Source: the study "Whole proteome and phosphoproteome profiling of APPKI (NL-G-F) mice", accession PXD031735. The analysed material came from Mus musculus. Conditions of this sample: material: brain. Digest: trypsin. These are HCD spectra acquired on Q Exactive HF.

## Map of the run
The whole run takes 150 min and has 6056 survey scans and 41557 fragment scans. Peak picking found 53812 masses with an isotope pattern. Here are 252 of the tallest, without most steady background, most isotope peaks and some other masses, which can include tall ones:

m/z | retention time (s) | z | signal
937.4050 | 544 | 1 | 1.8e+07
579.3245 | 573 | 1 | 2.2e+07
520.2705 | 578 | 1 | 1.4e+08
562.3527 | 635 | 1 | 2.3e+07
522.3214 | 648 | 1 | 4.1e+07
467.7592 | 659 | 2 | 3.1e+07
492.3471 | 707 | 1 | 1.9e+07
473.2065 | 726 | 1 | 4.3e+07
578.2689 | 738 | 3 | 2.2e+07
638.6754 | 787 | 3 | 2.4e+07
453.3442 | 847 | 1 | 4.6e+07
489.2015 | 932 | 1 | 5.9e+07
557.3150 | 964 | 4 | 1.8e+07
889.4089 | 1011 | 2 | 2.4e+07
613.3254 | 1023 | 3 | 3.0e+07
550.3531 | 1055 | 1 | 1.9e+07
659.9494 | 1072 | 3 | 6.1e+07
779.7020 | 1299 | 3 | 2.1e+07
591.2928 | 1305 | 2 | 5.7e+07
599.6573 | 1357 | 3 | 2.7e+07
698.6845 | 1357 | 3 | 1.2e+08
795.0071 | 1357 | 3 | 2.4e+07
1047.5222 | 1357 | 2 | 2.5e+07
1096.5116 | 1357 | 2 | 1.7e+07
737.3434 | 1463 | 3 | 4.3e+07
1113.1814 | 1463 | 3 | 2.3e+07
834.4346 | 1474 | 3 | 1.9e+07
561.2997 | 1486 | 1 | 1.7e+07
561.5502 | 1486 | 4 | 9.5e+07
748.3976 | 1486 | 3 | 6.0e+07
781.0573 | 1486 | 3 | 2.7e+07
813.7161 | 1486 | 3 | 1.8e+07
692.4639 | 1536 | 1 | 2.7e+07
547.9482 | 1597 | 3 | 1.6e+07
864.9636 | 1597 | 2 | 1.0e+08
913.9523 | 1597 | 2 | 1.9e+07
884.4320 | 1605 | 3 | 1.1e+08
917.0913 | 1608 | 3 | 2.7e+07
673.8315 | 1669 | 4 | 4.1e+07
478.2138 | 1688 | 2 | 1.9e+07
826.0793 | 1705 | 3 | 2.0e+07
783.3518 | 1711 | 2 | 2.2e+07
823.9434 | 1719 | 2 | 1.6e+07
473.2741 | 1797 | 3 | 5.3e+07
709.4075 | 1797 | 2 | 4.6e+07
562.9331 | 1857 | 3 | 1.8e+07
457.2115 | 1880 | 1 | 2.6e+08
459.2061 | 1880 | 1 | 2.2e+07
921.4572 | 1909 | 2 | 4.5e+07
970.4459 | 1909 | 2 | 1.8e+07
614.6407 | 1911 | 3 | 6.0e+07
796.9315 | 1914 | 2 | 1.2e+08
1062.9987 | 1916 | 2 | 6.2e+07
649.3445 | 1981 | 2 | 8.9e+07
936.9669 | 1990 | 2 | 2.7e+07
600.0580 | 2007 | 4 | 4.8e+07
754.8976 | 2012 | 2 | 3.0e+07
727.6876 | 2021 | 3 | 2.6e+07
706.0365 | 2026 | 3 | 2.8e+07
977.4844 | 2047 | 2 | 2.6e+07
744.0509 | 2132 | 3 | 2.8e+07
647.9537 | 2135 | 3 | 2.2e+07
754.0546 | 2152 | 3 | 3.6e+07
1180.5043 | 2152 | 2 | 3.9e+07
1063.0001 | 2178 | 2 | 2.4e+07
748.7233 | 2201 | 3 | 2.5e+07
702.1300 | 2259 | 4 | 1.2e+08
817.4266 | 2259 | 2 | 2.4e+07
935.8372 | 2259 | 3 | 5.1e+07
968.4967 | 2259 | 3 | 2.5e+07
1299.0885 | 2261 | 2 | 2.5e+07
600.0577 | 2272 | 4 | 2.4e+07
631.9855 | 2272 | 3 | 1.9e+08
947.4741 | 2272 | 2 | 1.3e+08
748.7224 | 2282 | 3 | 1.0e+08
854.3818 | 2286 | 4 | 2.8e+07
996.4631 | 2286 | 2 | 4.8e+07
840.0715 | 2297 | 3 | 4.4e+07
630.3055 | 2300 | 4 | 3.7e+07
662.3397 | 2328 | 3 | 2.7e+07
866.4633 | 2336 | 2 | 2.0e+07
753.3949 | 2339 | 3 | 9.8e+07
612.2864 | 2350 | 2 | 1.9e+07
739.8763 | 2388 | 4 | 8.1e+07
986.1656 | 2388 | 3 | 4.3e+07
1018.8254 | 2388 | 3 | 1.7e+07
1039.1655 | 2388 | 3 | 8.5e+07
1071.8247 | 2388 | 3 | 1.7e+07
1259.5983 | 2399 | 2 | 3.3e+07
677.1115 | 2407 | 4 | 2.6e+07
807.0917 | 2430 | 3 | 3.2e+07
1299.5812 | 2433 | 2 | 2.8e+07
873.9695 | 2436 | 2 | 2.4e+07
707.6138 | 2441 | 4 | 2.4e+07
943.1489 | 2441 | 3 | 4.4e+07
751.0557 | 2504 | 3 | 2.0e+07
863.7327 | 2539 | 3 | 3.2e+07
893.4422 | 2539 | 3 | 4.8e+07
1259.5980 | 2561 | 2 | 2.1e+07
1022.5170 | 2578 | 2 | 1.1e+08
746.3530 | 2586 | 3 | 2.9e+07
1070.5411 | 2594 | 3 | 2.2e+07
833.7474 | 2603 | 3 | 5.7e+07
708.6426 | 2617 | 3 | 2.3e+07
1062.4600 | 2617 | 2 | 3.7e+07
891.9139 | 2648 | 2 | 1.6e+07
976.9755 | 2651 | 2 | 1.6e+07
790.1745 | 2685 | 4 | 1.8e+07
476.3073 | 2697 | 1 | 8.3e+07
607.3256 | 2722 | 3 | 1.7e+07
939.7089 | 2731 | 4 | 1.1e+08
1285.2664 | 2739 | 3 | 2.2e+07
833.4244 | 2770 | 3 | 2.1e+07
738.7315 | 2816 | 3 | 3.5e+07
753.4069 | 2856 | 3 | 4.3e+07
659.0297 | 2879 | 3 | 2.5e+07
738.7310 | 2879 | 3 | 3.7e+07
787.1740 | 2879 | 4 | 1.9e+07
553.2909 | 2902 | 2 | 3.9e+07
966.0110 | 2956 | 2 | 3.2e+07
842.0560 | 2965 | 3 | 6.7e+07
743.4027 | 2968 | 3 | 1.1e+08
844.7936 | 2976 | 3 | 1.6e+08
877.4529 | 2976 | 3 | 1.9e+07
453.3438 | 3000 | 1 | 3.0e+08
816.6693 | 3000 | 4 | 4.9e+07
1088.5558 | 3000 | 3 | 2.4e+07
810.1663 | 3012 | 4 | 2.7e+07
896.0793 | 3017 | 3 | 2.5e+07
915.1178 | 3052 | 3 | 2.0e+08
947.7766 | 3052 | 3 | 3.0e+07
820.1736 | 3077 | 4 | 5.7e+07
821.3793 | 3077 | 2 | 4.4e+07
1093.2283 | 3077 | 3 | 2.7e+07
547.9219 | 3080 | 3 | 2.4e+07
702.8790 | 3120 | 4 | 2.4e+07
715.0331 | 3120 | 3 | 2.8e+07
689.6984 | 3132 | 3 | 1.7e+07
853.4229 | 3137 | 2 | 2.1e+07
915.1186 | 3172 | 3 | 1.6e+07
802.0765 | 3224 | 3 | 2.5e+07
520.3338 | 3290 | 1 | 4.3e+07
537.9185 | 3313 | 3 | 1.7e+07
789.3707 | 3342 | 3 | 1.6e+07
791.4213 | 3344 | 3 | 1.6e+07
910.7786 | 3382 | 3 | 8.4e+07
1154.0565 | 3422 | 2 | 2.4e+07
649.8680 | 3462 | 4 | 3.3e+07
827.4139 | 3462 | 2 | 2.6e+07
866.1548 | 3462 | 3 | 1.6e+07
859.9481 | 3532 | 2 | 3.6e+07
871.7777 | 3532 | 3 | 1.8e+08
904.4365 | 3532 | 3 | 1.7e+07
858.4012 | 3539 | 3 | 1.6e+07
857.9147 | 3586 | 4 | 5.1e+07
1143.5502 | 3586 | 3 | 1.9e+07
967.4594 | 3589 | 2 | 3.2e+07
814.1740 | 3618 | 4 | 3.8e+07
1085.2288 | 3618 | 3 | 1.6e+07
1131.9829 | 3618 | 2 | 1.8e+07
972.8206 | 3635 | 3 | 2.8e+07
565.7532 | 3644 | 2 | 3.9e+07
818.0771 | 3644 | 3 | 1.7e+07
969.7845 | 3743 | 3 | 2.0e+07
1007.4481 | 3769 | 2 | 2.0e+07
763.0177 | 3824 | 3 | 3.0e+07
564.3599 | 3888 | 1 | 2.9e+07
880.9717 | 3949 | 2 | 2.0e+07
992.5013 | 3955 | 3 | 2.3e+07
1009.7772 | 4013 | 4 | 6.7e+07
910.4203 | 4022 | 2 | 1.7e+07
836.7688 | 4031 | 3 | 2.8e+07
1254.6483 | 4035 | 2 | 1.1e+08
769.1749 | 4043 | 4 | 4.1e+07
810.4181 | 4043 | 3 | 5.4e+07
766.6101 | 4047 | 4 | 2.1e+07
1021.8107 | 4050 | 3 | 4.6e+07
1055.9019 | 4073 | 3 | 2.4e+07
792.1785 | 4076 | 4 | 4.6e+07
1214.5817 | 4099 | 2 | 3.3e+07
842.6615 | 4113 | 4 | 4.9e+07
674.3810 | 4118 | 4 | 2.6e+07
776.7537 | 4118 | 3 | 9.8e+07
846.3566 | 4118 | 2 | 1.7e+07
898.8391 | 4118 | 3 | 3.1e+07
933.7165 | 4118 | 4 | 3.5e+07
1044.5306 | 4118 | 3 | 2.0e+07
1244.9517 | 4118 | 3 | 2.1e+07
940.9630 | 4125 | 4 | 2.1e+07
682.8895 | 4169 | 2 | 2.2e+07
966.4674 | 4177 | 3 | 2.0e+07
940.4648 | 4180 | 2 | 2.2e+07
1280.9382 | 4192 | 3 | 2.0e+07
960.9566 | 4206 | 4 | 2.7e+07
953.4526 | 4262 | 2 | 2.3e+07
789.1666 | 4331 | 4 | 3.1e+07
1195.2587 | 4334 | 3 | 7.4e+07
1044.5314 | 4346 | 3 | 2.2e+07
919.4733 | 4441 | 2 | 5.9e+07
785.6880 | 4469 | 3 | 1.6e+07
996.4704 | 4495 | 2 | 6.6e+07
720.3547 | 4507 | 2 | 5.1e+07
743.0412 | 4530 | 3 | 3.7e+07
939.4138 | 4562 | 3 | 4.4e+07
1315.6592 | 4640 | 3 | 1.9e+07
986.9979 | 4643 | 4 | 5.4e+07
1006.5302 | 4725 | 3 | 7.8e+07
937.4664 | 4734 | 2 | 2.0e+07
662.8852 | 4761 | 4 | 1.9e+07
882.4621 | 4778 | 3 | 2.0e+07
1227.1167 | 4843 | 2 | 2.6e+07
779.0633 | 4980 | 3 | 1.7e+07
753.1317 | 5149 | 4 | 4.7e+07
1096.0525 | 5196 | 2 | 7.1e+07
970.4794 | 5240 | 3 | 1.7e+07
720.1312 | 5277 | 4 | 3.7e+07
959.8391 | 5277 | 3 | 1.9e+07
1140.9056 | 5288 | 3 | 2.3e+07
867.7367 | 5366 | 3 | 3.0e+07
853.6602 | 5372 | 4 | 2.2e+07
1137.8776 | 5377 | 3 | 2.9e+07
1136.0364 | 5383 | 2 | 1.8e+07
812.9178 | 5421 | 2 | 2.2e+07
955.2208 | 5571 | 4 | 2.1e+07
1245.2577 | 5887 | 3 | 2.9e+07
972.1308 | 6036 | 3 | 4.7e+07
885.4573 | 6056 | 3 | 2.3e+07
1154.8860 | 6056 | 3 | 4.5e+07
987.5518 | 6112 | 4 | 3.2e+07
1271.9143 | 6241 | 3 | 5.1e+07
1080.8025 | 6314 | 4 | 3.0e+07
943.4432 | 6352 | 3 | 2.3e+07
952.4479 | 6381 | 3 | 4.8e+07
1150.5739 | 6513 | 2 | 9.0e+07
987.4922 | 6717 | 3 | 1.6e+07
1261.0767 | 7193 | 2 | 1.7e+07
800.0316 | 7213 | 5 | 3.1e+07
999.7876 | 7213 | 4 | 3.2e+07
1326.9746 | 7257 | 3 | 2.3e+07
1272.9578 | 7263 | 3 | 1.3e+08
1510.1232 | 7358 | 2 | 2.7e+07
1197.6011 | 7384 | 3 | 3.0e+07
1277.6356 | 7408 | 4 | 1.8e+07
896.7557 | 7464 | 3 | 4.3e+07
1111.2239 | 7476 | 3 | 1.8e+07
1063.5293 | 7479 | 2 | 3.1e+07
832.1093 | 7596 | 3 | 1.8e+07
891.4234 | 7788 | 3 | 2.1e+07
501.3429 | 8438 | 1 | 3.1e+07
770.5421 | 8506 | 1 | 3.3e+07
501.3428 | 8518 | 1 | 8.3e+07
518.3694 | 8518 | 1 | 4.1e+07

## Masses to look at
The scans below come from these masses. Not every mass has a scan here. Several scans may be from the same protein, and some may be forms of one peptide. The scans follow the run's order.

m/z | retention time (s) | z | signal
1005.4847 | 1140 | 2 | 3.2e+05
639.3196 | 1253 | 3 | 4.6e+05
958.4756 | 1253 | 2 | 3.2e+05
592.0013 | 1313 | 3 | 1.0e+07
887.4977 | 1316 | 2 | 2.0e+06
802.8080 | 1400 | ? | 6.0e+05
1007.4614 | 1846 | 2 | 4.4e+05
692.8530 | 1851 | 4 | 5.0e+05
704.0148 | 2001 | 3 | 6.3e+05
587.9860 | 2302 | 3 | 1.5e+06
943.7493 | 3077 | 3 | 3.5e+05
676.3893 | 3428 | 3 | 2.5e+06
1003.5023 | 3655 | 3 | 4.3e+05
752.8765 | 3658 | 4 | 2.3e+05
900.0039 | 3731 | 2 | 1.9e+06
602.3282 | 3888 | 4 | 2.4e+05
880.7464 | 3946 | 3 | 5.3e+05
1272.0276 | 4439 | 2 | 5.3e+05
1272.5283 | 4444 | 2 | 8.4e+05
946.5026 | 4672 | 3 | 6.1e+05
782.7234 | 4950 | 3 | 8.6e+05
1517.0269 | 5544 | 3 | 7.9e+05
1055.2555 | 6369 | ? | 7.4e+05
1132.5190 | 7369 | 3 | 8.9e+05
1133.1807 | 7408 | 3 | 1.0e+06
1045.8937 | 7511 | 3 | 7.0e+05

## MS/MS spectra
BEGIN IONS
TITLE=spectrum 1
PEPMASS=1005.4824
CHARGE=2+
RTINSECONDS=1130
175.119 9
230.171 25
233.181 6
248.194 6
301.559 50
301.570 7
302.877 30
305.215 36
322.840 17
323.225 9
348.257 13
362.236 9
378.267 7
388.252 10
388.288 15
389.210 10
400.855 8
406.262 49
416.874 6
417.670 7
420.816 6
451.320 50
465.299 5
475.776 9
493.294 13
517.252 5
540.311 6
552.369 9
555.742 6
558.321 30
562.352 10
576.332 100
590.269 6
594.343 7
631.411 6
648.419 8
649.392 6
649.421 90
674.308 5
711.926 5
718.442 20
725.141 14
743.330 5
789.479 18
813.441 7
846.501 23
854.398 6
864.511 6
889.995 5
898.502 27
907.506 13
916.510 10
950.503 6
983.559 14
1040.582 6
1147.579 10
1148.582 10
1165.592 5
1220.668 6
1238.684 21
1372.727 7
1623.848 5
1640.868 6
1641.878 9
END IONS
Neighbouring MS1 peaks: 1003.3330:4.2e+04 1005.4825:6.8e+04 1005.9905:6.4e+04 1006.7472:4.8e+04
Sequence: [+304.2071]-TST[+79.9663]PTGHGAS[+79.9663]PTK[+304.2071], secure
Protein: Diacylglycerol lipase-alpha (Dagla, Q6WQJ1)
Matched peaks: 451.320 y1 +K[+304.2071]; 552.369 y2 +T; 649.421 y3 +P; 406.262 b1 +[+304.2071]-T; 493.294 b2 +S; 674.308 b3 +T[+79.9663]; 631.411 y3-H2O; 718.442 y4-H3PO4; 789.479 y5-H3PO4; 846.501 y6-H3PO4; 983.559 y7-H3PO4; 1040.582 y8-H3PO4; 1238.684 y10-H3PO4; 576.332 b3-H3PO4; 854.398 b5-H2O; 378.267 a1; 465.299 a2; 305.215 whole tag

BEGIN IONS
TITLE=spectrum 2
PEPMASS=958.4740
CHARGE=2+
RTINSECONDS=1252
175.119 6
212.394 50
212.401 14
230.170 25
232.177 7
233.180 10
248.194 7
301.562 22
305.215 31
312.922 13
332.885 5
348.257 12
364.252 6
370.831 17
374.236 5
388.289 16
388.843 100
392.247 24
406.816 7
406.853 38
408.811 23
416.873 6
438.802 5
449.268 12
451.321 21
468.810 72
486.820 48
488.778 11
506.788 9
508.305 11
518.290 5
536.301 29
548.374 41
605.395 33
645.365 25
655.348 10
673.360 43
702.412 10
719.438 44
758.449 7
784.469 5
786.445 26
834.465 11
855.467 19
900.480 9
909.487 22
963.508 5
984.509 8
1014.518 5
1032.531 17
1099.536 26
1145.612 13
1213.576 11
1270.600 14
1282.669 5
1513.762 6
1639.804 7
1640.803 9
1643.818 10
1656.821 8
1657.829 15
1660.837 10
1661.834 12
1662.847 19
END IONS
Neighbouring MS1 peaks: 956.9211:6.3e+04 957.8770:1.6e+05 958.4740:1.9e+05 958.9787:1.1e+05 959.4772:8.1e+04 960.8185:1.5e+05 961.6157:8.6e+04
Sequence: [+304.2071]-SGSHLS[+79.9663]EDNGPK[+304.2071], secure
Protein: Isoform 2 of Disks large-associated protein 4 (Dlgap4, B1AZP2-2)
Matched peaks: 451.321 y1 +K[+304.2071]; 548.374 y2 +P; 605.395 y3 +G; 719.438 y4 +N; 834.465 y5 +D; 963.508 y6 +E; 392.247 b1 +[+304.2071]-S; 449.268 b2 +G; 536.301 b3 +S; 673.360 b4 +H; 786.445 b5 +L; 702.412 y4-NH3; 1032.531 y7-H3PO4; 1145.612 y8-H3PO4; 1282.669 y9-H3PO4; 518.290 b3-H2O; 655.348 b4-H2O; 855.467 b6-H3PO4; 984.509 b7-H3PO4; 1099.536 b8-H3PO4; 1213.576 b9-H3PO4; 1270.600 b10-H3PO4; 364.252 a1; 508.305 a3; 645.365 a4; 758.449 a5; 909.487 prec-H3PO4^2+; 305.215 whole tag

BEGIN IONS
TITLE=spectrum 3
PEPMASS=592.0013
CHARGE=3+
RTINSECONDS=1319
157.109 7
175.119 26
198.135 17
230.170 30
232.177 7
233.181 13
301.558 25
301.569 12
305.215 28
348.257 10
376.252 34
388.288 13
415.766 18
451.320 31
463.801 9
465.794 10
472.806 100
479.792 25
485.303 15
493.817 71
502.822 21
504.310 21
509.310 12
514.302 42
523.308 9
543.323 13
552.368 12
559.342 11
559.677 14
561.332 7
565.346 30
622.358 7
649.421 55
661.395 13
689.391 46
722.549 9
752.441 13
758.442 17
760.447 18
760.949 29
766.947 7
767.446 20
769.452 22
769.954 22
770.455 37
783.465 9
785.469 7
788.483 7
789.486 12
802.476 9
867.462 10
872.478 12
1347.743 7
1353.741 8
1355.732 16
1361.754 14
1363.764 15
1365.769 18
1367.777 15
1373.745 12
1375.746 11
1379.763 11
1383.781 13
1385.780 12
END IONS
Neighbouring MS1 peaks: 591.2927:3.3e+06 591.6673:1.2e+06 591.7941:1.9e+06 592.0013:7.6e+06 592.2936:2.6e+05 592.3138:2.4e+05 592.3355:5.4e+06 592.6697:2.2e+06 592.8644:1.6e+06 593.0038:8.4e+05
Sequence: [+304.2071]-AQGQIRS[+79.9663]PTK[+304.2071], secure
Protein: Adenylyl cyclase-associated protein 2 (Cap2, Q9CYT6)
Matched peaks: 451.320 y1 +K[+304.2071]; 552.368 y2 +T; 649.421 y3 +P; 376.252 b1 +[+304.2071]-A; 504.310 b2 +Q; 561.332 b3 +G; 689.391 b4 +Q; 802.476 b5 +I; 479.792 b6^2+ +R; 543.323 b3-H2O; 514.302 b7-H3PO4^2+; 348.257 a1; 661.395 a4; 559.342 prec-H3PO4^3+; 305.215 whole tag; 559.677 prec-H3PO4^3+ isotope

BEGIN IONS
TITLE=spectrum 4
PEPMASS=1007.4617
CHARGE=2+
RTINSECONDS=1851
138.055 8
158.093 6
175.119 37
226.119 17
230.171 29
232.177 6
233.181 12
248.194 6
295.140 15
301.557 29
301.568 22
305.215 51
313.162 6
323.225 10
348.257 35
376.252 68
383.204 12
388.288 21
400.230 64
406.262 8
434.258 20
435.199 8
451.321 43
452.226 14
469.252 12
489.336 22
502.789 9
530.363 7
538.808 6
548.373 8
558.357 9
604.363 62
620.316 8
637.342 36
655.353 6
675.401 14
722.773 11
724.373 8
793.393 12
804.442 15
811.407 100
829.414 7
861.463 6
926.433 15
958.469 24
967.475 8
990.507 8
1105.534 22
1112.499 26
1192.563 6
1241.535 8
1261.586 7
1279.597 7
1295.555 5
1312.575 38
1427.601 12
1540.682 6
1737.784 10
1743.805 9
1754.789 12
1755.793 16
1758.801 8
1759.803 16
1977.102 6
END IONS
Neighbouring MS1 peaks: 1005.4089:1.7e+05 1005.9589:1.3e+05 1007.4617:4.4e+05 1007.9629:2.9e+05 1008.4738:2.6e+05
Sequence: [+304.2071]-ALDAEGEDSSPAS[+79.9663]PQR, secure
Protein: Zinc finger and SCAN domain containing 18 (Zscan18, E9PUD6)
Matched peaks: 175.119 y1 +R; 400.230 y3 +PQ; 376.252 b1 +[+304.2071]-A; 489.336 b2 +L; 604.363 b3 +D; 675.401 b4 +A; 804.442 b5 +E; 861.463 b6 +G; 990.507 b7 +E; 1105.534 b8 +D; 1192.563 b9 +S; 1279.597 b10 +S; 158.093 y1-NH3; 383.204 y3-NH3; 469.252 y4-H3PO4; 637.342 y6-H3PO4; 724.373 y7-H3PO4; 811.407 y8-H3PO4; 926.433 y9-H3PO4; 1112.499 y11-H3PO4; 1241.535 y12-H3PO4; 1312.575 y13-H3PO4; 1427.601 y14-H3PO4; 1540.682 y15-H3PO4; 1261.586 b10-H2O; 348.257 a1; 958.469 prec-H3PO4^2+; 226.119 PQ internal; 305.215 whole tag

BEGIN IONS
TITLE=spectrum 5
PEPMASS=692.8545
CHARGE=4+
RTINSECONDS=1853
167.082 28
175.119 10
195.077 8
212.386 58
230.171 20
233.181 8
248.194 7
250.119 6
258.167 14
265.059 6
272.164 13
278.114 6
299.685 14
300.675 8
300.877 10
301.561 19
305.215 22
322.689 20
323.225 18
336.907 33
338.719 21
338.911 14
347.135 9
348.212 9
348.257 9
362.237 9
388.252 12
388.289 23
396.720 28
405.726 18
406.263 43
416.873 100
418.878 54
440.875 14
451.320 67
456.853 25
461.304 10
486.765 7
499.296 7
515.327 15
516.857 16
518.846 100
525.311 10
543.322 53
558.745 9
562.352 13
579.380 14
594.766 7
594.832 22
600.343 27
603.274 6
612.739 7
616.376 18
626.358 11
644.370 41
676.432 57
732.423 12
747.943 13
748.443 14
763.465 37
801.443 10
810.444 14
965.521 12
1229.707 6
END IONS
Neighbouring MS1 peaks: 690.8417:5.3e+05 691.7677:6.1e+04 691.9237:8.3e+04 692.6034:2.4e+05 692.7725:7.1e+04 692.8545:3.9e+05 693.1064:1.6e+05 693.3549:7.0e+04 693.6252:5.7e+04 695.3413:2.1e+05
Sequence: [+304.2071]-THTPS[+79.9663]PT[+79.9663]SPK[+304.2071]SN[+0.9840]SPQK[+304.2071] via the M+1 peak, probable
Protein: Adenylyl cyclase-associated protein 2 (Cap2, Q9CYT6)
Matched peaks: 451.320 y1 +K[+304.2071]; 579.380 y2 +Q; 676.432 y3 +P; 338.719 y3^2+; 763.465 y4 +S; 965.521 y6 +SN[+0.9840]; 747.943 y8^2+ +PK[+304.2071]; 406.263 b1 +[+304.2071]-T; 543.322 b2 +H; 272.164 b2^2+; 644.370 b3 +T; 322.689 b3^2+; 562.352 y2-NH3; 525.311 b2-H2O; 626.358 b3-H2O; 810.444 b5-H3PO4; 405.726 b5-H3PO4^2+; 515.327 a2; 616.376 a3; 732.423 PK[+304.2071]SN[+0.9840] internal; 305.215 whole tag; 748.443 y8^2+ isotope

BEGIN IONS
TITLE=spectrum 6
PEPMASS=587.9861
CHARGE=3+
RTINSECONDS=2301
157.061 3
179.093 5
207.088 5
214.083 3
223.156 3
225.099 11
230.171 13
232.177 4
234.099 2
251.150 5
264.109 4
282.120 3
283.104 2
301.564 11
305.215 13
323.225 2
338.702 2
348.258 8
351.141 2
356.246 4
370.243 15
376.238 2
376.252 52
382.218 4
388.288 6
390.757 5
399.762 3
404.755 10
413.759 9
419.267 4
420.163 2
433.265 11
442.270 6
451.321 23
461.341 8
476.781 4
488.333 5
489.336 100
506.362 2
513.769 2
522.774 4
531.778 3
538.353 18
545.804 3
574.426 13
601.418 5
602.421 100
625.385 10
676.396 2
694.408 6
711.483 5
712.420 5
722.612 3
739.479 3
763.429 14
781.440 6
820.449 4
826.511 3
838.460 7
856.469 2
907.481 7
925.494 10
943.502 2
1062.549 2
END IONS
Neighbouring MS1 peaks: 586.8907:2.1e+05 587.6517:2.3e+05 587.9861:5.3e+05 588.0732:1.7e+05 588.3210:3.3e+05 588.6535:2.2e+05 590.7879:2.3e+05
Sequence: [+304.2071]-ALLHSGS[+79.9663]SSSK[+304.2071], probable; [+304.2071]-ALLHS[+79.9663]GSSSSK[+304.2071], outside chance
Localization is not certain.
Protein: Centrosomal protein of 170 kDa (Cep170, Q6A065)
Matched peaks (best match): 451.321 y1 +K[+304.2071]; 538.353 y2 +S; 625.385 y3 +S; 712.420 y4 +S; 376.252 b1 +[+304.2071]-A; 489.336 b2 +L; 602.421 b3 +L; 739.479 b4 +H; 370.243 b4^2+; 826.511 b5 +S; 413.759 b5^2+; 442.270 b6^2+ +G; 694.408 y4-H2O; 781.440 y5-H3PO4; 838.460 y6-H3PO4; 925.494 y7-H3PO4; 1062.549 y8-H3PO4; 531.778 y8-H3PO4^2+; 404.755 b5-H2O^2+; 433.265 b6-H2O^2+; 476.781 b7-H3PO4^2+; 348.258 a1; 461.341 a2; 574.426 a3; 711.483 a4; 207.088 HS-H2O internal; 223.156 LH-CO internal; 225.099 HS internal; 251.150 LH internal; 264.109 HSG-H2O internal; 282.120 HSG internal; 305.215 whole tag

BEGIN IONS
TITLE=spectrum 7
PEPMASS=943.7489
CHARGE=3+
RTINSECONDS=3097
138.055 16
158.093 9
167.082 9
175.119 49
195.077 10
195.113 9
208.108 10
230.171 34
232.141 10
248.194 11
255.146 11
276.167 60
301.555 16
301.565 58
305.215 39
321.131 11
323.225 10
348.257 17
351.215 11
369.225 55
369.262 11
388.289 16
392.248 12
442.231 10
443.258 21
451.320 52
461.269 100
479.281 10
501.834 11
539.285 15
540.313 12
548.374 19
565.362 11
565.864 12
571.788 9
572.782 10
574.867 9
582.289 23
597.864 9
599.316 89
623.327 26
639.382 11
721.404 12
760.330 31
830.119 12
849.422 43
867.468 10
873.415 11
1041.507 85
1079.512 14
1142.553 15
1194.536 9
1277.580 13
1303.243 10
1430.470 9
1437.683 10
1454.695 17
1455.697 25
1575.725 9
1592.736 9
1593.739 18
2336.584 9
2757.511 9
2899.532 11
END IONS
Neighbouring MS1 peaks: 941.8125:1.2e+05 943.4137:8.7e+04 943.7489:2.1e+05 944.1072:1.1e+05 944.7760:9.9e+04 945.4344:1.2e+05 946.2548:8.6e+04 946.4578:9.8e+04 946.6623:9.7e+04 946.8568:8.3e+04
Sequence: [+304.2071]-SSPVNNHS[+79.9663]S[+79.9663]PSQTPALC[+58.0055]PPETR via the M+1 peak, uncertain; [+304.2071]-SS[+79.9663]PVNNHSS[+79.9663]PSQTPALC[+58.0055]PPETR via the M+1 peak, outside chance; [+304.2071]-SS[+79.9663]PVNNHS[+79.9663]SPSQTPALC[+58.0055]PPETR via the M+1 peak, outside chance
Localization is not certain.
Protein: Centrosomal protein of 170 kDa (Cep170, Q6A065), if the peptide is right
Matched peaks (best match): 175.119 y1 +R; 276.167 y2 +T; 599.316 y5 +PPE; 760.330 y6 +C[+58.0055]; 873.415 y7 +L; 1041.507 y9 +PA; 1142.553 y10 +T; 1454.695 y13 +PSQ; 392.248 b1 +[+304.2071]-S; 479.281 b2 +S; 158.093 y1-NH3; 582.289 y5-NH3; 1437.683 y13-NH3; 461.269 b2-H2O; 305.215 whole tag; 1455.697 y13 isotope

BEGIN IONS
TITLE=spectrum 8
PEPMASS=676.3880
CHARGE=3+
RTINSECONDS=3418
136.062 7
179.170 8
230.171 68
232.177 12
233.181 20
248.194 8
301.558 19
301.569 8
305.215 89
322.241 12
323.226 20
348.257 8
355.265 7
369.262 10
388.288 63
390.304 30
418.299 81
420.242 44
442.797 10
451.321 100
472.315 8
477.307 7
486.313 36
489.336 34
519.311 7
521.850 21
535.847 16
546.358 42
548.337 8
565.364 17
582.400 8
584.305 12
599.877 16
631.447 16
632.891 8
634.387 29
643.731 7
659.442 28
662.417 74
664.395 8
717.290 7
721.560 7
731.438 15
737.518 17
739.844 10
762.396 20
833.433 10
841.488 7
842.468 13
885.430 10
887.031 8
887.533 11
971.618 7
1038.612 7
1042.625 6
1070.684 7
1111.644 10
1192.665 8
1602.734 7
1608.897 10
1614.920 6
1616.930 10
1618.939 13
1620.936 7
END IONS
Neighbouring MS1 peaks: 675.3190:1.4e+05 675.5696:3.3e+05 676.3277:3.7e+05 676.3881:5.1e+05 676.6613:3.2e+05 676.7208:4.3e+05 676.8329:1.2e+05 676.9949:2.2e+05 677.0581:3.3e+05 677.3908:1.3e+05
Sequence: [+304.2071]-K[+304.2071]FSVQS[+79.9663]PNK[+304.2071], secure
Protein: WD repeat domain 17 (Wdr17, E9Q271)
Matched peaks: 451.321 y1 +K[+304.2071]; 565.364 y2 +N; 662.417 y3 +P; 737.518 b1 +[+304.2071]-K[+304.2071]; 369.262 b1^2+; 442.797 b2^2+ +F; 971.618 b3 +S; 486.313 b3^2+; 1070.684 b4 +V; 535.847 b4^2+; 599.877 b5^2+ +Q; 548.337 y2-NH3; 731.438 y4-H3PO4; 1192.665 y8-H3PO4; 477.307 b3-H2O^2+; 634.387 b6-H3PO4^2+; 643.731 prec-H3PO4^3+; 305.215 whole tag

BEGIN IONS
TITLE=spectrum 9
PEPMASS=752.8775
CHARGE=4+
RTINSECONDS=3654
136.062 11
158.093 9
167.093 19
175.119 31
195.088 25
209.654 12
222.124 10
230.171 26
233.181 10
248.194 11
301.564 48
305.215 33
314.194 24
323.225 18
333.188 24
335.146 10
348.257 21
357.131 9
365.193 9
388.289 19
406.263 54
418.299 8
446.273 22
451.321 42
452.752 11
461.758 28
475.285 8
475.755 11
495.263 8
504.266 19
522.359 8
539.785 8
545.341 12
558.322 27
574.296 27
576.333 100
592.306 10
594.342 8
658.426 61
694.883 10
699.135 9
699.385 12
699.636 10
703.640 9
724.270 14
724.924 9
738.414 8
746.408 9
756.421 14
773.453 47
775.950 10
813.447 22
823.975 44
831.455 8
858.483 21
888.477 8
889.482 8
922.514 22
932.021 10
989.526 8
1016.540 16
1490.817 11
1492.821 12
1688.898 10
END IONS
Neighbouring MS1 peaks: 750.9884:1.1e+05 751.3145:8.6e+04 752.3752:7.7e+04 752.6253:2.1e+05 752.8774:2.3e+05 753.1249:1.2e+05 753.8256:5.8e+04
Sequence: [+304.2071]-TSTPT[+79.9663]GHGAS[+79.9663]PTK[+304.2071]QDDLVISAR via the M+1 peak, favoured; [+304.2071]-TST[+79.9663]PTGHGAS[+79.9663]PTK[+304.2071]QDDLVISAR via the M+1 peak, outside chance; [+304.2071]-TS[+79.9663]TPTGHGAS[+79.9663]PTK[+304.2071]QDDLVISAR via the M+1 peak, outside chance
Localization is not certain.
Protein: Diacylglycerol lipase-alpha (Dagla, Q6WQJ1)
Matched peaks (best match): 175.119 y1 +R; 333.188 y3 +SA; 446.273 y4 +I; 545.341 y5 +V; 658.426 y6 +L; 773.453 y7 +D; 888.477 y8 +D; 1016.540 y9 +Q; 724.924 y10^2+ +K[+304.2071]; 823.975 y12^2+ +PT; 406.263 b1 +[+304.2071]-T; 594.342 b3 +ST; 158.093 y1-NH3; 756.421 y7-NH3; 858.483 y13-H3PO4^2+; 922.514 y15-H3PO4^2+; 475.285 b2-H2O; 576.333 b3-H2O; 831.455 b6-H3PO4; 167.093 GH-CO internal; 195.088 GH internal; 989.526 PTK[+304.2071]QDD internal; 305.215 whole tag; 889.482 y8 isotope

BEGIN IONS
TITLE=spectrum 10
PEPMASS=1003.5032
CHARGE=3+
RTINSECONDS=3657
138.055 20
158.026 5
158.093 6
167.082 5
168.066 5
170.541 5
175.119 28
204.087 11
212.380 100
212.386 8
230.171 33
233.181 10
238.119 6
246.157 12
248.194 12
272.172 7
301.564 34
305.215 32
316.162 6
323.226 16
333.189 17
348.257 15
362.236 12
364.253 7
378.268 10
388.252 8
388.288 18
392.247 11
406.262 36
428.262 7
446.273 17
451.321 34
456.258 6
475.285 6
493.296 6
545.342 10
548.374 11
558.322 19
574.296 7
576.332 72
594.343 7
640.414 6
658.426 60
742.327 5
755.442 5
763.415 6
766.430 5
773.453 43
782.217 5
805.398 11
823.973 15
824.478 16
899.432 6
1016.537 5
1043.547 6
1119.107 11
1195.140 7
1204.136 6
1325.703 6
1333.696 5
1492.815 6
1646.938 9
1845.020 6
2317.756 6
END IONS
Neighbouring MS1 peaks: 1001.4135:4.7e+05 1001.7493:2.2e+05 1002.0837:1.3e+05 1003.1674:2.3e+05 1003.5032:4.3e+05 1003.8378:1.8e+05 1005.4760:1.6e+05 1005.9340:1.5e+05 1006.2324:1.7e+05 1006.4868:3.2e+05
Sequence: [+304.2071]-TSTPT[+79.9663]GHGAS[+79.9663]PTK[+304.2071]QDDLVISAR via the M+1 peak, uncertain; [+304.2071]-TST[+79.9663]PTGHGAS[+79.9663]PTK[+304.2071]QDDLVISAR via the M+1 peak, outside chance; [+304.2071]-TST[+79.9663]PT[+79.9663]GHGASPTK[+304.2071]QDDLVISAR via the M+1 peak, outside chance
Localization is not certain.
Protein: Diacylglycerol lipase-alpha (Dagla, Q6WQJ1)
Matched peaks (best match): 175.119 y1 +R; 246.157 y2 +A; 333.189 y3 +S; 446.273 y4 +I; 545.342 y5 +V; 658.426 y6 +L; 773.453 y7 +D; 1016.537 y9 +QD; 1646.938 y12 +PTK[+304.2071]; 823.973 y12^2+; 406.262 b1 +[+304.2071]-T; 493.296 b2 +S; 594.343 b3 +T; 158.093 y1-NH3; 316.162 y3-NH3; 428.262 y4-H2O; 640.414 y6-H2O; 755.442 y7-H2O; 475.285 b2-H2O; 576.332 b3-H2O; 378.268 a1; 305.215 whole tag; 824.478 y12^2+ isotope

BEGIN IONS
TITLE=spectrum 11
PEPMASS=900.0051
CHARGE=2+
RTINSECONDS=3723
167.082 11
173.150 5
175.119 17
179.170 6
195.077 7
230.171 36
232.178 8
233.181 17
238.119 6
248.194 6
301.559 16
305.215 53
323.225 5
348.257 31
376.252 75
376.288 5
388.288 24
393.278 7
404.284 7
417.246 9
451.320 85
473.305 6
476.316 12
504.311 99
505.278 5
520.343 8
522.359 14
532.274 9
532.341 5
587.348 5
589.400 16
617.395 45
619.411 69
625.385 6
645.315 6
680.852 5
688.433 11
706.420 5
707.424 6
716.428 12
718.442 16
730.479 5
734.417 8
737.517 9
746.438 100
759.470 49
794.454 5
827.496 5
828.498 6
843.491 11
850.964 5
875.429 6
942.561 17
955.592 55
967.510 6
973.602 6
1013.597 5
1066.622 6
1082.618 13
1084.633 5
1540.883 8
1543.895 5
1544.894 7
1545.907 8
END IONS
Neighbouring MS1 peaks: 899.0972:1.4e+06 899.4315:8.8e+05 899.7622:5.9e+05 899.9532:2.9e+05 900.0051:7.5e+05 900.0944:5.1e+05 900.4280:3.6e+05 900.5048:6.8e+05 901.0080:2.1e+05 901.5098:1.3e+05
Sequence: [+304.2071]-AQLEPVAS[+79.9663]PAK[+304.2071], secure
Protein: Plectin (Plec, Q9QXS1)
Matched peaks: 451.320 y1 +K[+304.2071]; 522.359 y2 +A; 619.411 y3 +P; 376.252 b1 +[+304.2071]-A; 504.311 b2 +Q; 617.395 b3 +L; 746.438 b4 +E; 843.491 b5 +P; 942.561 b6 +V; 1013.597 b7 +A; 688.433 y4-H3PO4; 759.470 y5-H3PO4; 955.592 y7-H3PO4; 1084.633 y8-H3PO4; 1082.618 b8-H3PO4; 348.257 a1; 476.316 a2; 589.400 a3; 718.442 a4; 305.215 whole tag

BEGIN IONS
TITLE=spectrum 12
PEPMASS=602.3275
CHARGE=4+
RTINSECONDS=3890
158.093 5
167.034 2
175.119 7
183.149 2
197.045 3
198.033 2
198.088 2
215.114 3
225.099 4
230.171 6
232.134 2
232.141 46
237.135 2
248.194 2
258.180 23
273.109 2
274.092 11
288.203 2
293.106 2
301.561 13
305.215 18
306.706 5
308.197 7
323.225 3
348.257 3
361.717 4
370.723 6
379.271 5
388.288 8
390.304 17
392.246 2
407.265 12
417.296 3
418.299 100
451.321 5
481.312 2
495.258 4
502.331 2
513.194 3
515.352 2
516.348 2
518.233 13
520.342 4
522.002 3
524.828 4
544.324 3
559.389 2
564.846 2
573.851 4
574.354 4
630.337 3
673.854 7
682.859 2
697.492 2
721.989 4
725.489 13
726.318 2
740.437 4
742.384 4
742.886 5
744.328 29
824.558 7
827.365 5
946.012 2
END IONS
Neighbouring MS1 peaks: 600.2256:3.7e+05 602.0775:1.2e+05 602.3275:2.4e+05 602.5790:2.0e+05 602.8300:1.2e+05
Sequence: [+304.2071]-IPPLVHSK[+304.2071]T[+79.9663]PEGNN[+0.9840]GR via the M+1 peak, favoured
Protein: Centrosomal protein of 170 kDa (Cep170, Q6A065), if the peptide is right
Matched peaks: 175.119 y1 +R; 232.141 y2 +G; 518.233 y5 +GNN[+0.9840]; 744.328 y7 +PE; 418.299 b1 +[+304.2071]-I; 515.352 b2 +P; 725.489 b4 +PL; 824.558 b5 +V; 481.312 b6^2+ +H; 524.828 b7^2+ +S; 158.093 y1-NH3; 215.114 y2-NH3; 726.318 y7-H2O; 827.365 y8-H3PO4; 630.337 y9-H3PO4^2+; 673.854 y10-H3PO4^2+; 742.384 y11-H3PO4^2+; 390.304 a1; 697.492 a4; 225.099 HS internal; 237.135 VH internal; 308.197 PPL internal; 407.265 PPLV internal; 502.331 SK[+304.2071]-H2O internal; 513.194 PEGNN[+0.9840] internal; 520.342 SK[+304.2071] internal; 544.324 PPLVH internal; 305.215 whole tag; 742.886 y11-H3PO4^2+ isotope

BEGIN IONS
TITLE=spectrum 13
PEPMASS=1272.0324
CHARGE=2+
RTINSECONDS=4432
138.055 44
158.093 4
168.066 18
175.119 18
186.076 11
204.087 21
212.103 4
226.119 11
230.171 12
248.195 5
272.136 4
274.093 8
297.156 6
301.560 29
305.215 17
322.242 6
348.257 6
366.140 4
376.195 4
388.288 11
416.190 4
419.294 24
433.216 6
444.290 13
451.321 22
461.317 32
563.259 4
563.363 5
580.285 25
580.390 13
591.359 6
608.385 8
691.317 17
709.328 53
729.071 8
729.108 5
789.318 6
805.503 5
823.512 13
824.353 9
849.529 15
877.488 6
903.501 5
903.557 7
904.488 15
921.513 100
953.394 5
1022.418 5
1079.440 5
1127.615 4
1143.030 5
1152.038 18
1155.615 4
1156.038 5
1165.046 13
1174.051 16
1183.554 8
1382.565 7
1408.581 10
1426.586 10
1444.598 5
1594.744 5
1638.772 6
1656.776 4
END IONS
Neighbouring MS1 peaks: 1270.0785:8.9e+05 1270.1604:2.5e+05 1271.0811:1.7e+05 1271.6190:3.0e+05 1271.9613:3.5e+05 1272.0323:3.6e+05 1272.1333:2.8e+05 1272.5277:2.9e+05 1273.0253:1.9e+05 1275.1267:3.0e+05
Sequence: [+304.2071]-RFPTDYAS[+79.9663]TS[+79.9663]EDEFGSNR, uncertain; [+304.2071]-RFPTDYAST[+79.9663]S[+79.9663]EDEFGSNR, uncertain; [+304.2071]-RFPTDYAS[+79.9663]T[+79.9663]SEDEFGSNR, outside chance
Localization is not certain.
Protein: Centrosomal protein of 170 kDa (Cep170, Q6A065)
Matched peaks (best match): 175.119 y1 +R; 376.195 y3 +SN; 433.216 y4 +G; 580.285 y5 +F; 709.328 y6 +E; 824.353 y7 +D; 953.394 y8 +E; 461.317 b1 +[+304.2071]-R; 608.385 b2 +F; 921.513 b5 +PTD; 1155.615 b7 +YA; 158.093 y1-NH3; 272.136 y2-NH3; 416.190 y4-NH3; 563.259 y5-NH3; 691.317 y6-H2O; 1022.418 y9-H3PO4; 591.359 b2-NH3; 903.501 b5-H2O; 904.488 b5-NH3; 580.390 a2; 1127.615 a7; 305.215 whole tag

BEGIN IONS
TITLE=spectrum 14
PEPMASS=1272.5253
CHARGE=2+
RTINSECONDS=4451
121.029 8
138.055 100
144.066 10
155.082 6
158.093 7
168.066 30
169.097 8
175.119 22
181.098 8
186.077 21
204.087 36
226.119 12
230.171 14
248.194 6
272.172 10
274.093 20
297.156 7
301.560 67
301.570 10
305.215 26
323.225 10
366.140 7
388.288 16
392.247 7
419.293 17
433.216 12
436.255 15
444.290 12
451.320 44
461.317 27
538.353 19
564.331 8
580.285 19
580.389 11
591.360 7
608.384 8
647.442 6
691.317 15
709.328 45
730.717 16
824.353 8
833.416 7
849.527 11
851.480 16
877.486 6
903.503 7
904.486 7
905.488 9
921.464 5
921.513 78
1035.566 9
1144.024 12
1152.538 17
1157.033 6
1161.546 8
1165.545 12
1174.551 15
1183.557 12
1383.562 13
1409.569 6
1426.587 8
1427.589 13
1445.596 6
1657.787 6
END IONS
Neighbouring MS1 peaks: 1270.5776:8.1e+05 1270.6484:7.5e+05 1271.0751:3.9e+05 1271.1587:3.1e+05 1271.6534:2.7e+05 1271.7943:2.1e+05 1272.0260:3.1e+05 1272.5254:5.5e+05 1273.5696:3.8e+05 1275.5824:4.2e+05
Sequence: [+304.2071]-RFPTDY[+79.9663]ASTS[+79.9663]EDEFGSNR via the M+1 peak, outside chance; [+304.2071]-RFPTDY[+79.9663]AS[+79.9663]TSEDEFGSNR via the M+1 peak, outside chance; [+304.2071]-RFPTDY[+79.9663]AST[+79.9663]SEDEFGSNR via the M+1 peak, outside chance; [+304.2071]-RFPTDYAS[+79.9663]TS[+79.9663]EDEFGSNR via the M+1 peak, outside chance
Localization is not certain.
Protein: Centrosomal protein of 170 kDa (Cep170, Q6A065), if the peptide is right
Matched peaks (best match): 175.119 y1 +R; 433.216 y4 +GSN; 580.285 y5 +F; 709.328 y6 +E; 824.353 y7 +D; 461.317 b1 +[+304.2071]-R; 608.384 b2 +F; 921.513 b5 +PTD; 158.093 y1-NH3; 691.317 y6-H2O; 591.360 b2-NH3; 903.503 b5-H2O; 904.486 b5-NH3; 580.389 a2; 305.215 whole tag; 905.488 b5-NH3 isotope

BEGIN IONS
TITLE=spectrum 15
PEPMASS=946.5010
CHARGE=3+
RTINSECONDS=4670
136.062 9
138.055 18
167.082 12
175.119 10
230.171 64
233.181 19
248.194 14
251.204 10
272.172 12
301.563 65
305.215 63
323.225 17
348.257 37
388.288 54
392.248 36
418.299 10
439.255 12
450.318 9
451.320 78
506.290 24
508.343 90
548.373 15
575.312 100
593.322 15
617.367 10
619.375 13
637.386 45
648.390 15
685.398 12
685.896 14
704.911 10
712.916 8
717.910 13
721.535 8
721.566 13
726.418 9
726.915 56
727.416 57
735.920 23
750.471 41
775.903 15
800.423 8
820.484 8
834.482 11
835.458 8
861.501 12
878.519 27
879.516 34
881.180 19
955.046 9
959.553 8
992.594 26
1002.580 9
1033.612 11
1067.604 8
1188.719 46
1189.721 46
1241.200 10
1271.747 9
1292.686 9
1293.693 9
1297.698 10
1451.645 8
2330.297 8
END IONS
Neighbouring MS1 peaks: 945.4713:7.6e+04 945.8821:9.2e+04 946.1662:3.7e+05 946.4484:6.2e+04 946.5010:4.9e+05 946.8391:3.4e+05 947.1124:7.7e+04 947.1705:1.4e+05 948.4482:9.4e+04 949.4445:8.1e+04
Sequence: [+304.2071]-SNS[+79.9663]PQK[+304.2071]HT[+79.9663]PVLELEGK[+304.2071] via the M+1 peak, secure
Protein: Adenylyl cyclase-associated protein 2 (Cap2, Q9CYT6)
Matched peaks: 451.320 y1 +K[+304.2071]; 508.343 y2 +G; 637.386 y3 +E; 750.471 y4 +L; 879.516 y5 +E; 992.594 y6 +L; 1188.719 y8 +PV; 392.248 b1 +[+304.2071]-S; 506.290 b2 +N; 619.375 y3-H2O; 861.501 y5-H2O; 1271.747 y9-H3PO4; 704.911 y10-H3PO4^2+; 1033.612 y13-H3PO4^2+; 575.312 b3-H3PO4; 800.423 b5-H3PO4; 685.398 b7-H3PO4^2+; 775.903 b8-H3PO4^2+; 439.255 PVLE internal; 305.215 whole tag; 685.896 b7-H3PO4^2+ isotope; 1189.721 y8 isotope

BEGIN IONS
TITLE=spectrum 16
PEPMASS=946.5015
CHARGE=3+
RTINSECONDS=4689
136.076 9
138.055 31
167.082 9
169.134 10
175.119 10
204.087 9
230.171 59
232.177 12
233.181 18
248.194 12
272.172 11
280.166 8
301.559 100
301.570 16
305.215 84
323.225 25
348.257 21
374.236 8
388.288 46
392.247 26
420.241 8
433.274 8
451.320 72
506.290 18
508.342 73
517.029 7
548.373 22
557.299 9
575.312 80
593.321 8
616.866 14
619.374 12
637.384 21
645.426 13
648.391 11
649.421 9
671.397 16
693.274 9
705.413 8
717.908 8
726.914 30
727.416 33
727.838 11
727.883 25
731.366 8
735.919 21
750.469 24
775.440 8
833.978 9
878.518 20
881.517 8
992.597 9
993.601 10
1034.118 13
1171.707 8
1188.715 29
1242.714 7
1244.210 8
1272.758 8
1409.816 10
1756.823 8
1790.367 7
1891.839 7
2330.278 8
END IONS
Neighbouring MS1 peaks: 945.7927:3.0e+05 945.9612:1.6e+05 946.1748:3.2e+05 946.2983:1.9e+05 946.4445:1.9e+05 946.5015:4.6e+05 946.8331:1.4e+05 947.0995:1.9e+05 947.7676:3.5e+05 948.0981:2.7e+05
Sequence: [+304.2071]-SNS[+79.9663]PQK[+304.2071]HT[+79.9663]PVLELEGK[+304.2071] via the M+1 peak, secure
Protein: Adenylyl cyclase-associated protein 2 (Cap2, Q9CYT6)
Matched peaks: 451.320 y1 +K[+304.2071]; 508.342 y2 +G; 637.384 y3 +E; 750.469 y4 +L; 992.597 y6 +LE; 1188.715 y8 +PV; 392.247 b1 +[+304.2071]-S; 506.290 b2 +N; 619.374 y3-H2O; 575.312 b3-H3PO4; 616.866 b6-H3PO4^2+; 305.215 whole tag; 993.601 y6 isotope

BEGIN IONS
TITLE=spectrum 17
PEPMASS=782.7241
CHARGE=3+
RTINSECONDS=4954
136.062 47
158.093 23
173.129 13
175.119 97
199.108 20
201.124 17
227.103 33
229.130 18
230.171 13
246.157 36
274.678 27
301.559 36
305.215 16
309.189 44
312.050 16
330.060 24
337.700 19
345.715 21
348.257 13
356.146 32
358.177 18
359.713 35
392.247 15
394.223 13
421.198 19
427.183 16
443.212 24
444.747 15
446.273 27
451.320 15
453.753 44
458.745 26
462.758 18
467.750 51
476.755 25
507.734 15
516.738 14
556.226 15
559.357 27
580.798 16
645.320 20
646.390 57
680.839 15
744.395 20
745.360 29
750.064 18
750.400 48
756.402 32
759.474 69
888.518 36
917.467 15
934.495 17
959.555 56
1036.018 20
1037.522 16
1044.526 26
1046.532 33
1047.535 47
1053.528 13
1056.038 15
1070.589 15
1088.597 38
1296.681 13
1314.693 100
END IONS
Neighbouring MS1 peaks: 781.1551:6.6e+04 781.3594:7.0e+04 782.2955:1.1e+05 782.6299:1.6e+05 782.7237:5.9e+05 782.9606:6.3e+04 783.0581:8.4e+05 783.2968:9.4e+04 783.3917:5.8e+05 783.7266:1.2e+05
Sequence: [+304.2071]-SRS[+79.9663]TSEPEEAELSLSLAR, probable
Protein: LysM and putative peptidoglycan-binding domain-containing protein 2 (Lysmd2, Q9D7V2)
Matched peaks: 175.119 y1 +R; 246.157 y2 +A; 446.273 y4 +SL; 559.357 y5 +L; 646.390 y6 +S; 759.474 y7 +L; 888.518 y8 +E; 959.555 y9 +A; 1088.597 y10 +E; 1314.693 y12 +PE; 392.247 b1 +[+304.2071]-S; 274.678 b2^2+ +R; 358.177 b3^2+ +S[+79.9663]; 516.738 b6^2+ +TSE; 158.093 y1-NH3; 229.130 y2-NH3; 1070.589 y10-H2O; 1296.681 y12-H2O; 309.189 b3-H3PO4^2+; 359.713 b4-H3PO4^2+; 443.212 b5-H2O^2+; 934.495 b6-H3PO4; 467.750 b6-H3PO4^2+; 507.734 b6-H2O^2+; 580.798 b8-H3PO4^2+; 645.320 b9-H3PO4^2+; 680.839 b10-H3PO4^2+; 745.360 b11-H3PO4^2+; 750.064 prec-H3PO4^3+; 173.129 LS-CO internal; 199.108 EP-CO internal; 201.124 LS internal; 227.103 EP internal; 356.146 EPE internal; 427.183 PEEA internal; 556.226 PEEAE internal; 305.215 whole tag; 750.400 prec-H3PO4^3+ isotope

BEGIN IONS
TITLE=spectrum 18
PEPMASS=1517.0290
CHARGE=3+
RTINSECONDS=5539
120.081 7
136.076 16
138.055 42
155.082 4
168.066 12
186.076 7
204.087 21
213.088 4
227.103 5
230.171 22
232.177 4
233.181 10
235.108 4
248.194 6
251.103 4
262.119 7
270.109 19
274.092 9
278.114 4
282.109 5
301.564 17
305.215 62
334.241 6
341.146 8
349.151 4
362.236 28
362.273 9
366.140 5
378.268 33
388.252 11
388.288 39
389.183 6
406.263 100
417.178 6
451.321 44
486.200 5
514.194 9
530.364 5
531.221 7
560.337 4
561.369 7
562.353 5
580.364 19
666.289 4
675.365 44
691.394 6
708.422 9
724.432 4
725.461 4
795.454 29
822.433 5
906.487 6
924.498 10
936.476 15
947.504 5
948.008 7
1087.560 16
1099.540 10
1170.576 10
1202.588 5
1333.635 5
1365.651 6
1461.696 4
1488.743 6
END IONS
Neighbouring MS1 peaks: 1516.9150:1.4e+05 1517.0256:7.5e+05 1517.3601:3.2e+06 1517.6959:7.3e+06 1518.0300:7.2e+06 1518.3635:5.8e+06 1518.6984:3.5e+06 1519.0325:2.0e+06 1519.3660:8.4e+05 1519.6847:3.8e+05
Sequence: [+304.2071]-THDRLY[+79.9663]YMVAPSAEAMRIWMDVIVT[+79.9663]GAEGYTQFM[+15.9949]N via the M+2 peak, outside chance; [+304.2071]-THDRLY[+79.9663]YMVAPSAEAMRIWMDVIVTGAEGYT[+79.9663]QFM[+15.9949]N via the M+2 peak, outside chance; [+304.2071]-THDRLY[+79.9663]YM[+15.9949]VAPSAEAMRIWMDVIVT[+79.9663]GAEGYTQFMN via the M+2 peak, outside chance; [+304.2071]-THDRLYY[+79.9663]MVAPSAEAMRIWMDVIVTGAEGYT[+79.9663]QFM[+15.9949]N via the M+2 peak, outside chance
Localization is not certain.
Protein: Pleckstrin homology-like domain family B member 1 (Phldb1, Q6PDH0), if the peptide is right
Matched peaks (best match): 406.263 b1 +[+304.2071]-T; 1170.576 b6; 1333.635 b7 +Y; 1461.696 b21^2+; 378.268 a1; 120.081 Imm-F; 136.076 Imm-Y; 305.215 whole tag

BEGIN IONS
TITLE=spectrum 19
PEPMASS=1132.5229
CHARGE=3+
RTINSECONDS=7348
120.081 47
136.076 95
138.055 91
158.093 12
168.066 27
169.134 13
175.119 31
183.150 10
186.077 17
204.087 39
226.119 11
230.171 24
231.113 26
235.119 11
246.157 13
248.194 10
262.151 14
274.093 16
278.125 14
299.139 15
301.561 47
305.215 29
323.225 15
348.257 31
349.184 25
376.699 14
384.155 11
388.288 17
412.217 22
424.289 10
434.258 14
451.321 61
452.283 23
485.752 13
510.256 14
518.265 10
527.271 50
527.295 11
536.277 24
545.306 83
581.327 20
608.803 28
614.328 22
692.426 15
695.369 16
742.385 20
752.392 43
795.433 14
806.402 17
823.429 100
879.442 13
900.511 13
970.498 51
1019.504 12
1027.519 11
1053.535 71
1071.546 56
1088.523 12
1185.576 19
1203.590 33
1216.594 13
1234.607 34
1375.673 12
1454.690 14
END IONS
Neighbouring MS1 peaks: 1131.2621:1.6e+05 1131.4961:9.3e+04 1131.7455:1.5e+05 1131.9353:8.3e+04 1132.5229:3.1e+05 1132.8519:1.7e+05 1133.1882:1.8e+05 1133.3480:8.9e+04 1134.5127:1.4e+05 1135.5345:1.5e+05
Sequence: [+304.2071]-FENGAFTYYGVSALTAPSS[+79.9663]AHQS[+79.9663]PVSSR, uncertain; [+304.2071]-FENGAFTYYGVSALTAPS[+79.9663]SAHQS[+79.9663]PVSSR, outside chance; [+304.2071]-FENGAFTYYGVSALT[+79.9663]APSSAHQS[+79.9663]PVSSR, outside chance; [+304.2071]-FENGAFTYYGVS[+79.9663]ALTAPSSAHQS[+79.9663]PVSSR, outside chance
Localization is not certain.
Protein: Metal transporter CNNM3 (Cnnm3, Q32NY4)
Matched peaks (best match): 175.119 y1 +R; 262.151 y2 +S; 349.184 y3 +S; 545.306 y5 +PV; 452.283 b1 +[+304.2071]-F; 581.327 b2 +E; 695.369 b3 +N; 752.392 b4 +G; 823.429 b5 +A; 970.498 b6 +F; 1071.546 b7 +T; 1234.607 b8 +Y; 1454.690 b10 +YG; 158.093 y1-NH3; 527.295 y5-H2O; 614.328 y6-H3PO4; 742.385 y7-H3PO4; 879.442 y8-H3PO4; 806.402 b5-NH3; 1053.535 b7-H2O; 1216.594 b8-H2O; 424.289 a1; 795.433 a5; 384.155 YYG internal; 120.081 Imm-F; 136.076 Imm-Y; 305.215 whole tag

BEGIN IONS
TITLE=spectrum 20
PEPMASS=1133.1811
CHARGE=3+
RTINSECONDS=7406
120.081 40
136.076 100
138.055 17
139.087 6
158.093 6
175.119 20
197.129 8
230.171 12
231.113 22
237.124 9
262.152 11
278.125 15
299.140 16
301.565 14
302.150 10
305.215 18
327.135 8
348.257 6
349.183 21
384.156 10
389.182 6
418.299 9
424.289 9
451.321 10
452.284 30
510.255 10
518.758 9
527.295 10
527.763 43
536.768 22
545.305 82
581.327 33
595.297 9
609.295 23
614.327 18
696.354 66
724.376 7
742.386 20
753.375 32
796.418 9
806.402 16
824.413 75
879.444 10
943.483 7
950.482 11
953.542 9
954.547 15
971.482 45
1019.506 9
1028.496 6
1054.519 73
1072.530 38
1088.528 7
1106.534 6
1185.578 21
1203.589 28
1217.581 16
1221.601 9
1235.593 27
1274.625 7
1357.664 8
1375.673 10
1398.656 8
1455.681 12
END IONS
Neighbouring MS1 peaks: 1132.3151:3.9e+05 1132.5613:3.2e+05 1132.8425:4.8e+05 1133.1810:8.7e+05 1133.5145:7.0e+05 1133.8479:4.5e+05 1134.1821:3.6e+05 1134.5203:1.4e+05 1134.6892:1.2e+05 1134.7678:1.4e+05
Sequence: [+304.2071]-FEN[+0.9840]GAFT[+79.9663]Y[+79.9663]YGVSALTAPSSAHQSPVSSR via the M+1 peak, probable
Protein: Metal transporter CNNM3 (Cnnm3, Q32NY4)
Matched peaks: 175.119 y1 +R; 262.152 y2 +S; 349.183 y3 +S; 545.305 y5 +PV; 452.284 b1 +[+304.2071]-F; 581.327 b2 +E; 696.354 b3 +N[+0.9840]; 753.375 b4 +G; 824.413 b5 +A; 971.482 b6 +F; 158.093 y1-NH3; 527.295 y5-H2O; 614.327 y6-H2O; 742.386 y7-H2O; 879.444 y8-H2O; 950.482 y9-H2O; 1221.601 y12-H2O; 806.402 b5-H2O; 1054.519 b7-H3PO4; 424.289 a1; 796.418 a5; 943.483 a6; 197.129 PV internal; 120.081 Imm-F; 136.076 Imm-Y; 305.215 whole tag

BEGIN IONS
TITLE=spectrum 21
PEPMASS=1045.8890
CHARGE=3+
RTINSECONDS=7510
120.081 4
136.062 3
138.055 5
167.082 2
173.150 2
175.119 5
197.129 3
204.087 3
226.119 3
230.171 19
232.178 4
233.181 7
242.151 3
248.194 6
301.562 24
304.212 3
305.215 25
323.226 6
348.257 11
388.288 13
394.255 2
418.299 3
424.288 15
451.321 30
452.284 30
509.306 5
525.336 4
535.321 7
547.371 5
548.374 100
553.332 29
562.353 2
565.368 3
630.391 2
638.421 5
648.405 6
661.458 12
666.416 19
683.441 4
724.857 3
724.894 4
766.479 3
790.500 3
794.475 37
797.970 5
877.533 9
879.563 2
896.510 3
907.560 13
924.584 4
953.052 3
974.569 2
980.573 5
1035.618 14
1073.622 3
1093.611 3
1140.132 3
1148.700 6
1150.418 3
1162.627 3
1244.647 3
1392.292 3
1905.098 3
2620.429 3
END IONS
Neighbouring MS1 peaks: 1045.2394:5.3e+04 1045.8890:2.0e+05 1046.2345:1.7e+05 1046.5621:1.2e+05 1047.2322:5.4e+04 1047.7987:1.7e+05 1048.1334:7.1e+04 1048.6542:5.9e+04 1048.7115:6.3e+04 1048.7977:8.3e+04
Sequence: [+304.2071]-FTIQLQLS[+79.9663]QK[+304.2071]S[+79.9663]SESELPK[+304.2071], probable
Protein: Centrosomal protein of 170 kDa (Cep170, Q6A065)
Matched peaks: 451.321 y1 +K[+304.2071]; 548.374 y2 +P; 661.458 y3 +L; 790.500 y4 +E; 877.533 y5 +S; 1093.611 y7 +SE; 452.284 b1 +[+304.2071]-F; 553.332 b2 +T; 666.416 b3 +I; 794.475 b4 +Q; 907.560 b5 +L; 1035.618 b6 +Q; 1148.700 b7 +L; 1162.627 y8-H3PO4; 797.970 y9-H3PO4^2+; 535.321 b2-H2O; 648.405 b3-H2O; 424.288 a1; 525.336 a2; 638.421 a3; 766.479 a4; 879.563 a5; 242.151 IQ internal; 120.081 Imm-F; 305.215 whole tag

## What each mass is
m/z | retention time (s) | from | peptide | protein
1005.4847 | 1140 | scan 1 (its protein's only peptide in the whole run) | [+304.2071]-TST[+79.9663]PTGHGAS[+79.9663]PTK[+304.2071] | Dagla (rests on one peptide)
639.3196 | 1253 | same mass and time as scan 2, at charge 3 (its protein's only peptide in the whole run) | [+304.2071]-SGSHLS[+79.9663]EDNGPK[+304.2071] | Dlgap4 (rests on one peptide)
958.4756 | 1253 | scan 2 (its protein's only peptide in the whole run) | [+304.2071]-SGSHLS[+79.9663]EDNGPK[+304.2071] | Dlgap4 (rests on one peptide)
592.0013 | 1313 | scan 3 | [+304.2071]-AQGQIRS[+79.9663]PTK[+304.2071] | Cap2
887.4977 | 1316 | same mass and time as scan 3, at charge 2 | [+304.2071]-AQGQIRS[+79.9663]PTK[+304.2071] | Cap2
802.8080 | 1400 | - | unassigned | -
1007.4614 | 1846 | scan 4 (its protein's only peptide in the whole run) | [+304.2071]-ALDAEGEDSSPAS[+79.9663]PQR | Zscan18 (rests on one peptide)
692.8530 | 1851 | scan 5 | [+304.2071]-THTPS[+79.9663]PT[+79.9663]SPK[+304.2071]SN[+0.9840]SPQK[+304.2071] via the M+1 peak | Cap2
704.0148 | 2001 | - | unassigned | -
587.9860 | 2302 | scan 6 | [+304.2071]-ALLHSGS[+79.9663]SSSK[+304.2071] (site uncertain) | Cep170
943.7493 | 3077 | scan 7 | [+304.2071]-SSPVNNHS[+79.9663]S[+79.9663]PSQTPALC[+58.0055]PPETR via the M+1 peak (only a guess) | Cep170, if the peptide is right
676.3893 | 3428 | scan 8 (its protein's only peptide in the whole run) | [+304.2071]-K[+304.2071]FSVQS[+79.9663]PNK[+304.2071] | Wdr17 (rests on one peptide)
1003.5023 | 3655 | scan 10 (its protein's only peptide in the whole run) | [+304.2071]-TSTPT[+79.9663]GHGAS[+79.9663]PTK[+304.2071]QDDLVISAR via the M+1 peak (site uncertain) | Dagla (rests on one peptide)
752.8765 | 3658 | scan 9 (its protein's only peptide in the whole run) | [+304.2071]-TSTPT[+79.9663]GHGAS[+79.9663]PTK[+304.2071]QDDLVISAR via the M+1 peak (site uncertain) | Dagla (rests on one peptide)
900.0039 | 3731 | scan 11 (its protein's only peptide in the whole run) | [+304.2071]-AQLEPVAS[+79.9663]PAK[+304.2071] | Plec (rests on one peptide)
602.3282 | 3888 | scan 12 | [+304.2071]-IPPLVHSK[+304.2071]T[+79.9663]PEGNN[+0.9840]GR via the M+1 peak (uncertain) | Cep170, if the peptide is right
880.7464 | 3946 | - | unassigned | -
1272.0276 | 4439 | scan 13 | [+304.2071]-RFPTDYAS[+79.9663]TS[+79.9663]EDEFGSNR (site uncertain) | Cep170
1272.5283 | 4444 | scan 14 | [+304.2071]-RFPTDY[+79.9663]ASTS[+79.9663]EDEFGSNR via the M+1 peak (only a guess) | Cep170, if the peptide is right
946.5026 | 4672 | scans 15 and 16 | [+304.2071]-SNS[+79.9663]PQK[+304.2071]HT[+79.9663]PVLELEGK[+304.2071] via the M+1 peak | Cap2
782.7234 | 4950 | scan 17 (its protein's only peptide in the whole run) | [+304.2071]-SRS[+79.9663]TSEPEEAELSLSLAR | Lysmd2 (rests on one peptide)
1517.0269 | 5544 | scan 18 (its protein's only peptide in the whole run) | [+304.2071]-THDRLY[+79.9663]YMVAPSAEAMRIWMDVIVT[+79.9663]GAEGYTQFM[+15.9949]N via the M+2 peak (only a guess) | Phldb1, if the peptide is right (rests on one peptide)
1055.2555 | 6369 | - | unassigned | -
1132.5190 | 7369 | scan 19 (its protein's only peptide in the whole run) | [+304.2071]-FENGAFTYYGVSALTAPSS[+79.9663]AHQS[+79.9663]PVSSR (site uncertain) | Cnnm3 (rests on one peptide)
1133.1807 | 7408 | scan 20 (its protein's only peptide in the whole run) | [+304.2071]-FEN[+0.9840]GAFT[+79.9663]Y[+79.9663]YGVSALTAPSSAHQSPVSSR via the M+1 peak | Cnnm3 (rests on one peptide)
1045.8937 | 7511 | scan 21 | [+304.2071]-FTIQLQLS[+79.9663]QK[+304.2071]S[+79.9663]SESELPK[+304.2071] | Cep170

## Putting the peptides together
- Scans 1, 9 and 10: 2 peptides of Diacylglycerol lipase-alpha (Dagla, Q6WQJ1). These scans cover residues 1023-1044 of its 1044 residues.
- Scans 3, 5, 15 and 16: 3 peptides of Adenylyl cyclase-associated protein 2 (Cap2, Q9CYT6). These scans cover residues 294-329 of its 476 residues.
- Scans 6, 13 and 21: 3 peptides of Centrosomal protein of 170 kDa (Cep170, Q6A065). These scans cover residues 115-132, 711-721 and 1222-1239 of its 1588 residues. Scans 7, 12 and 14 may belong here too.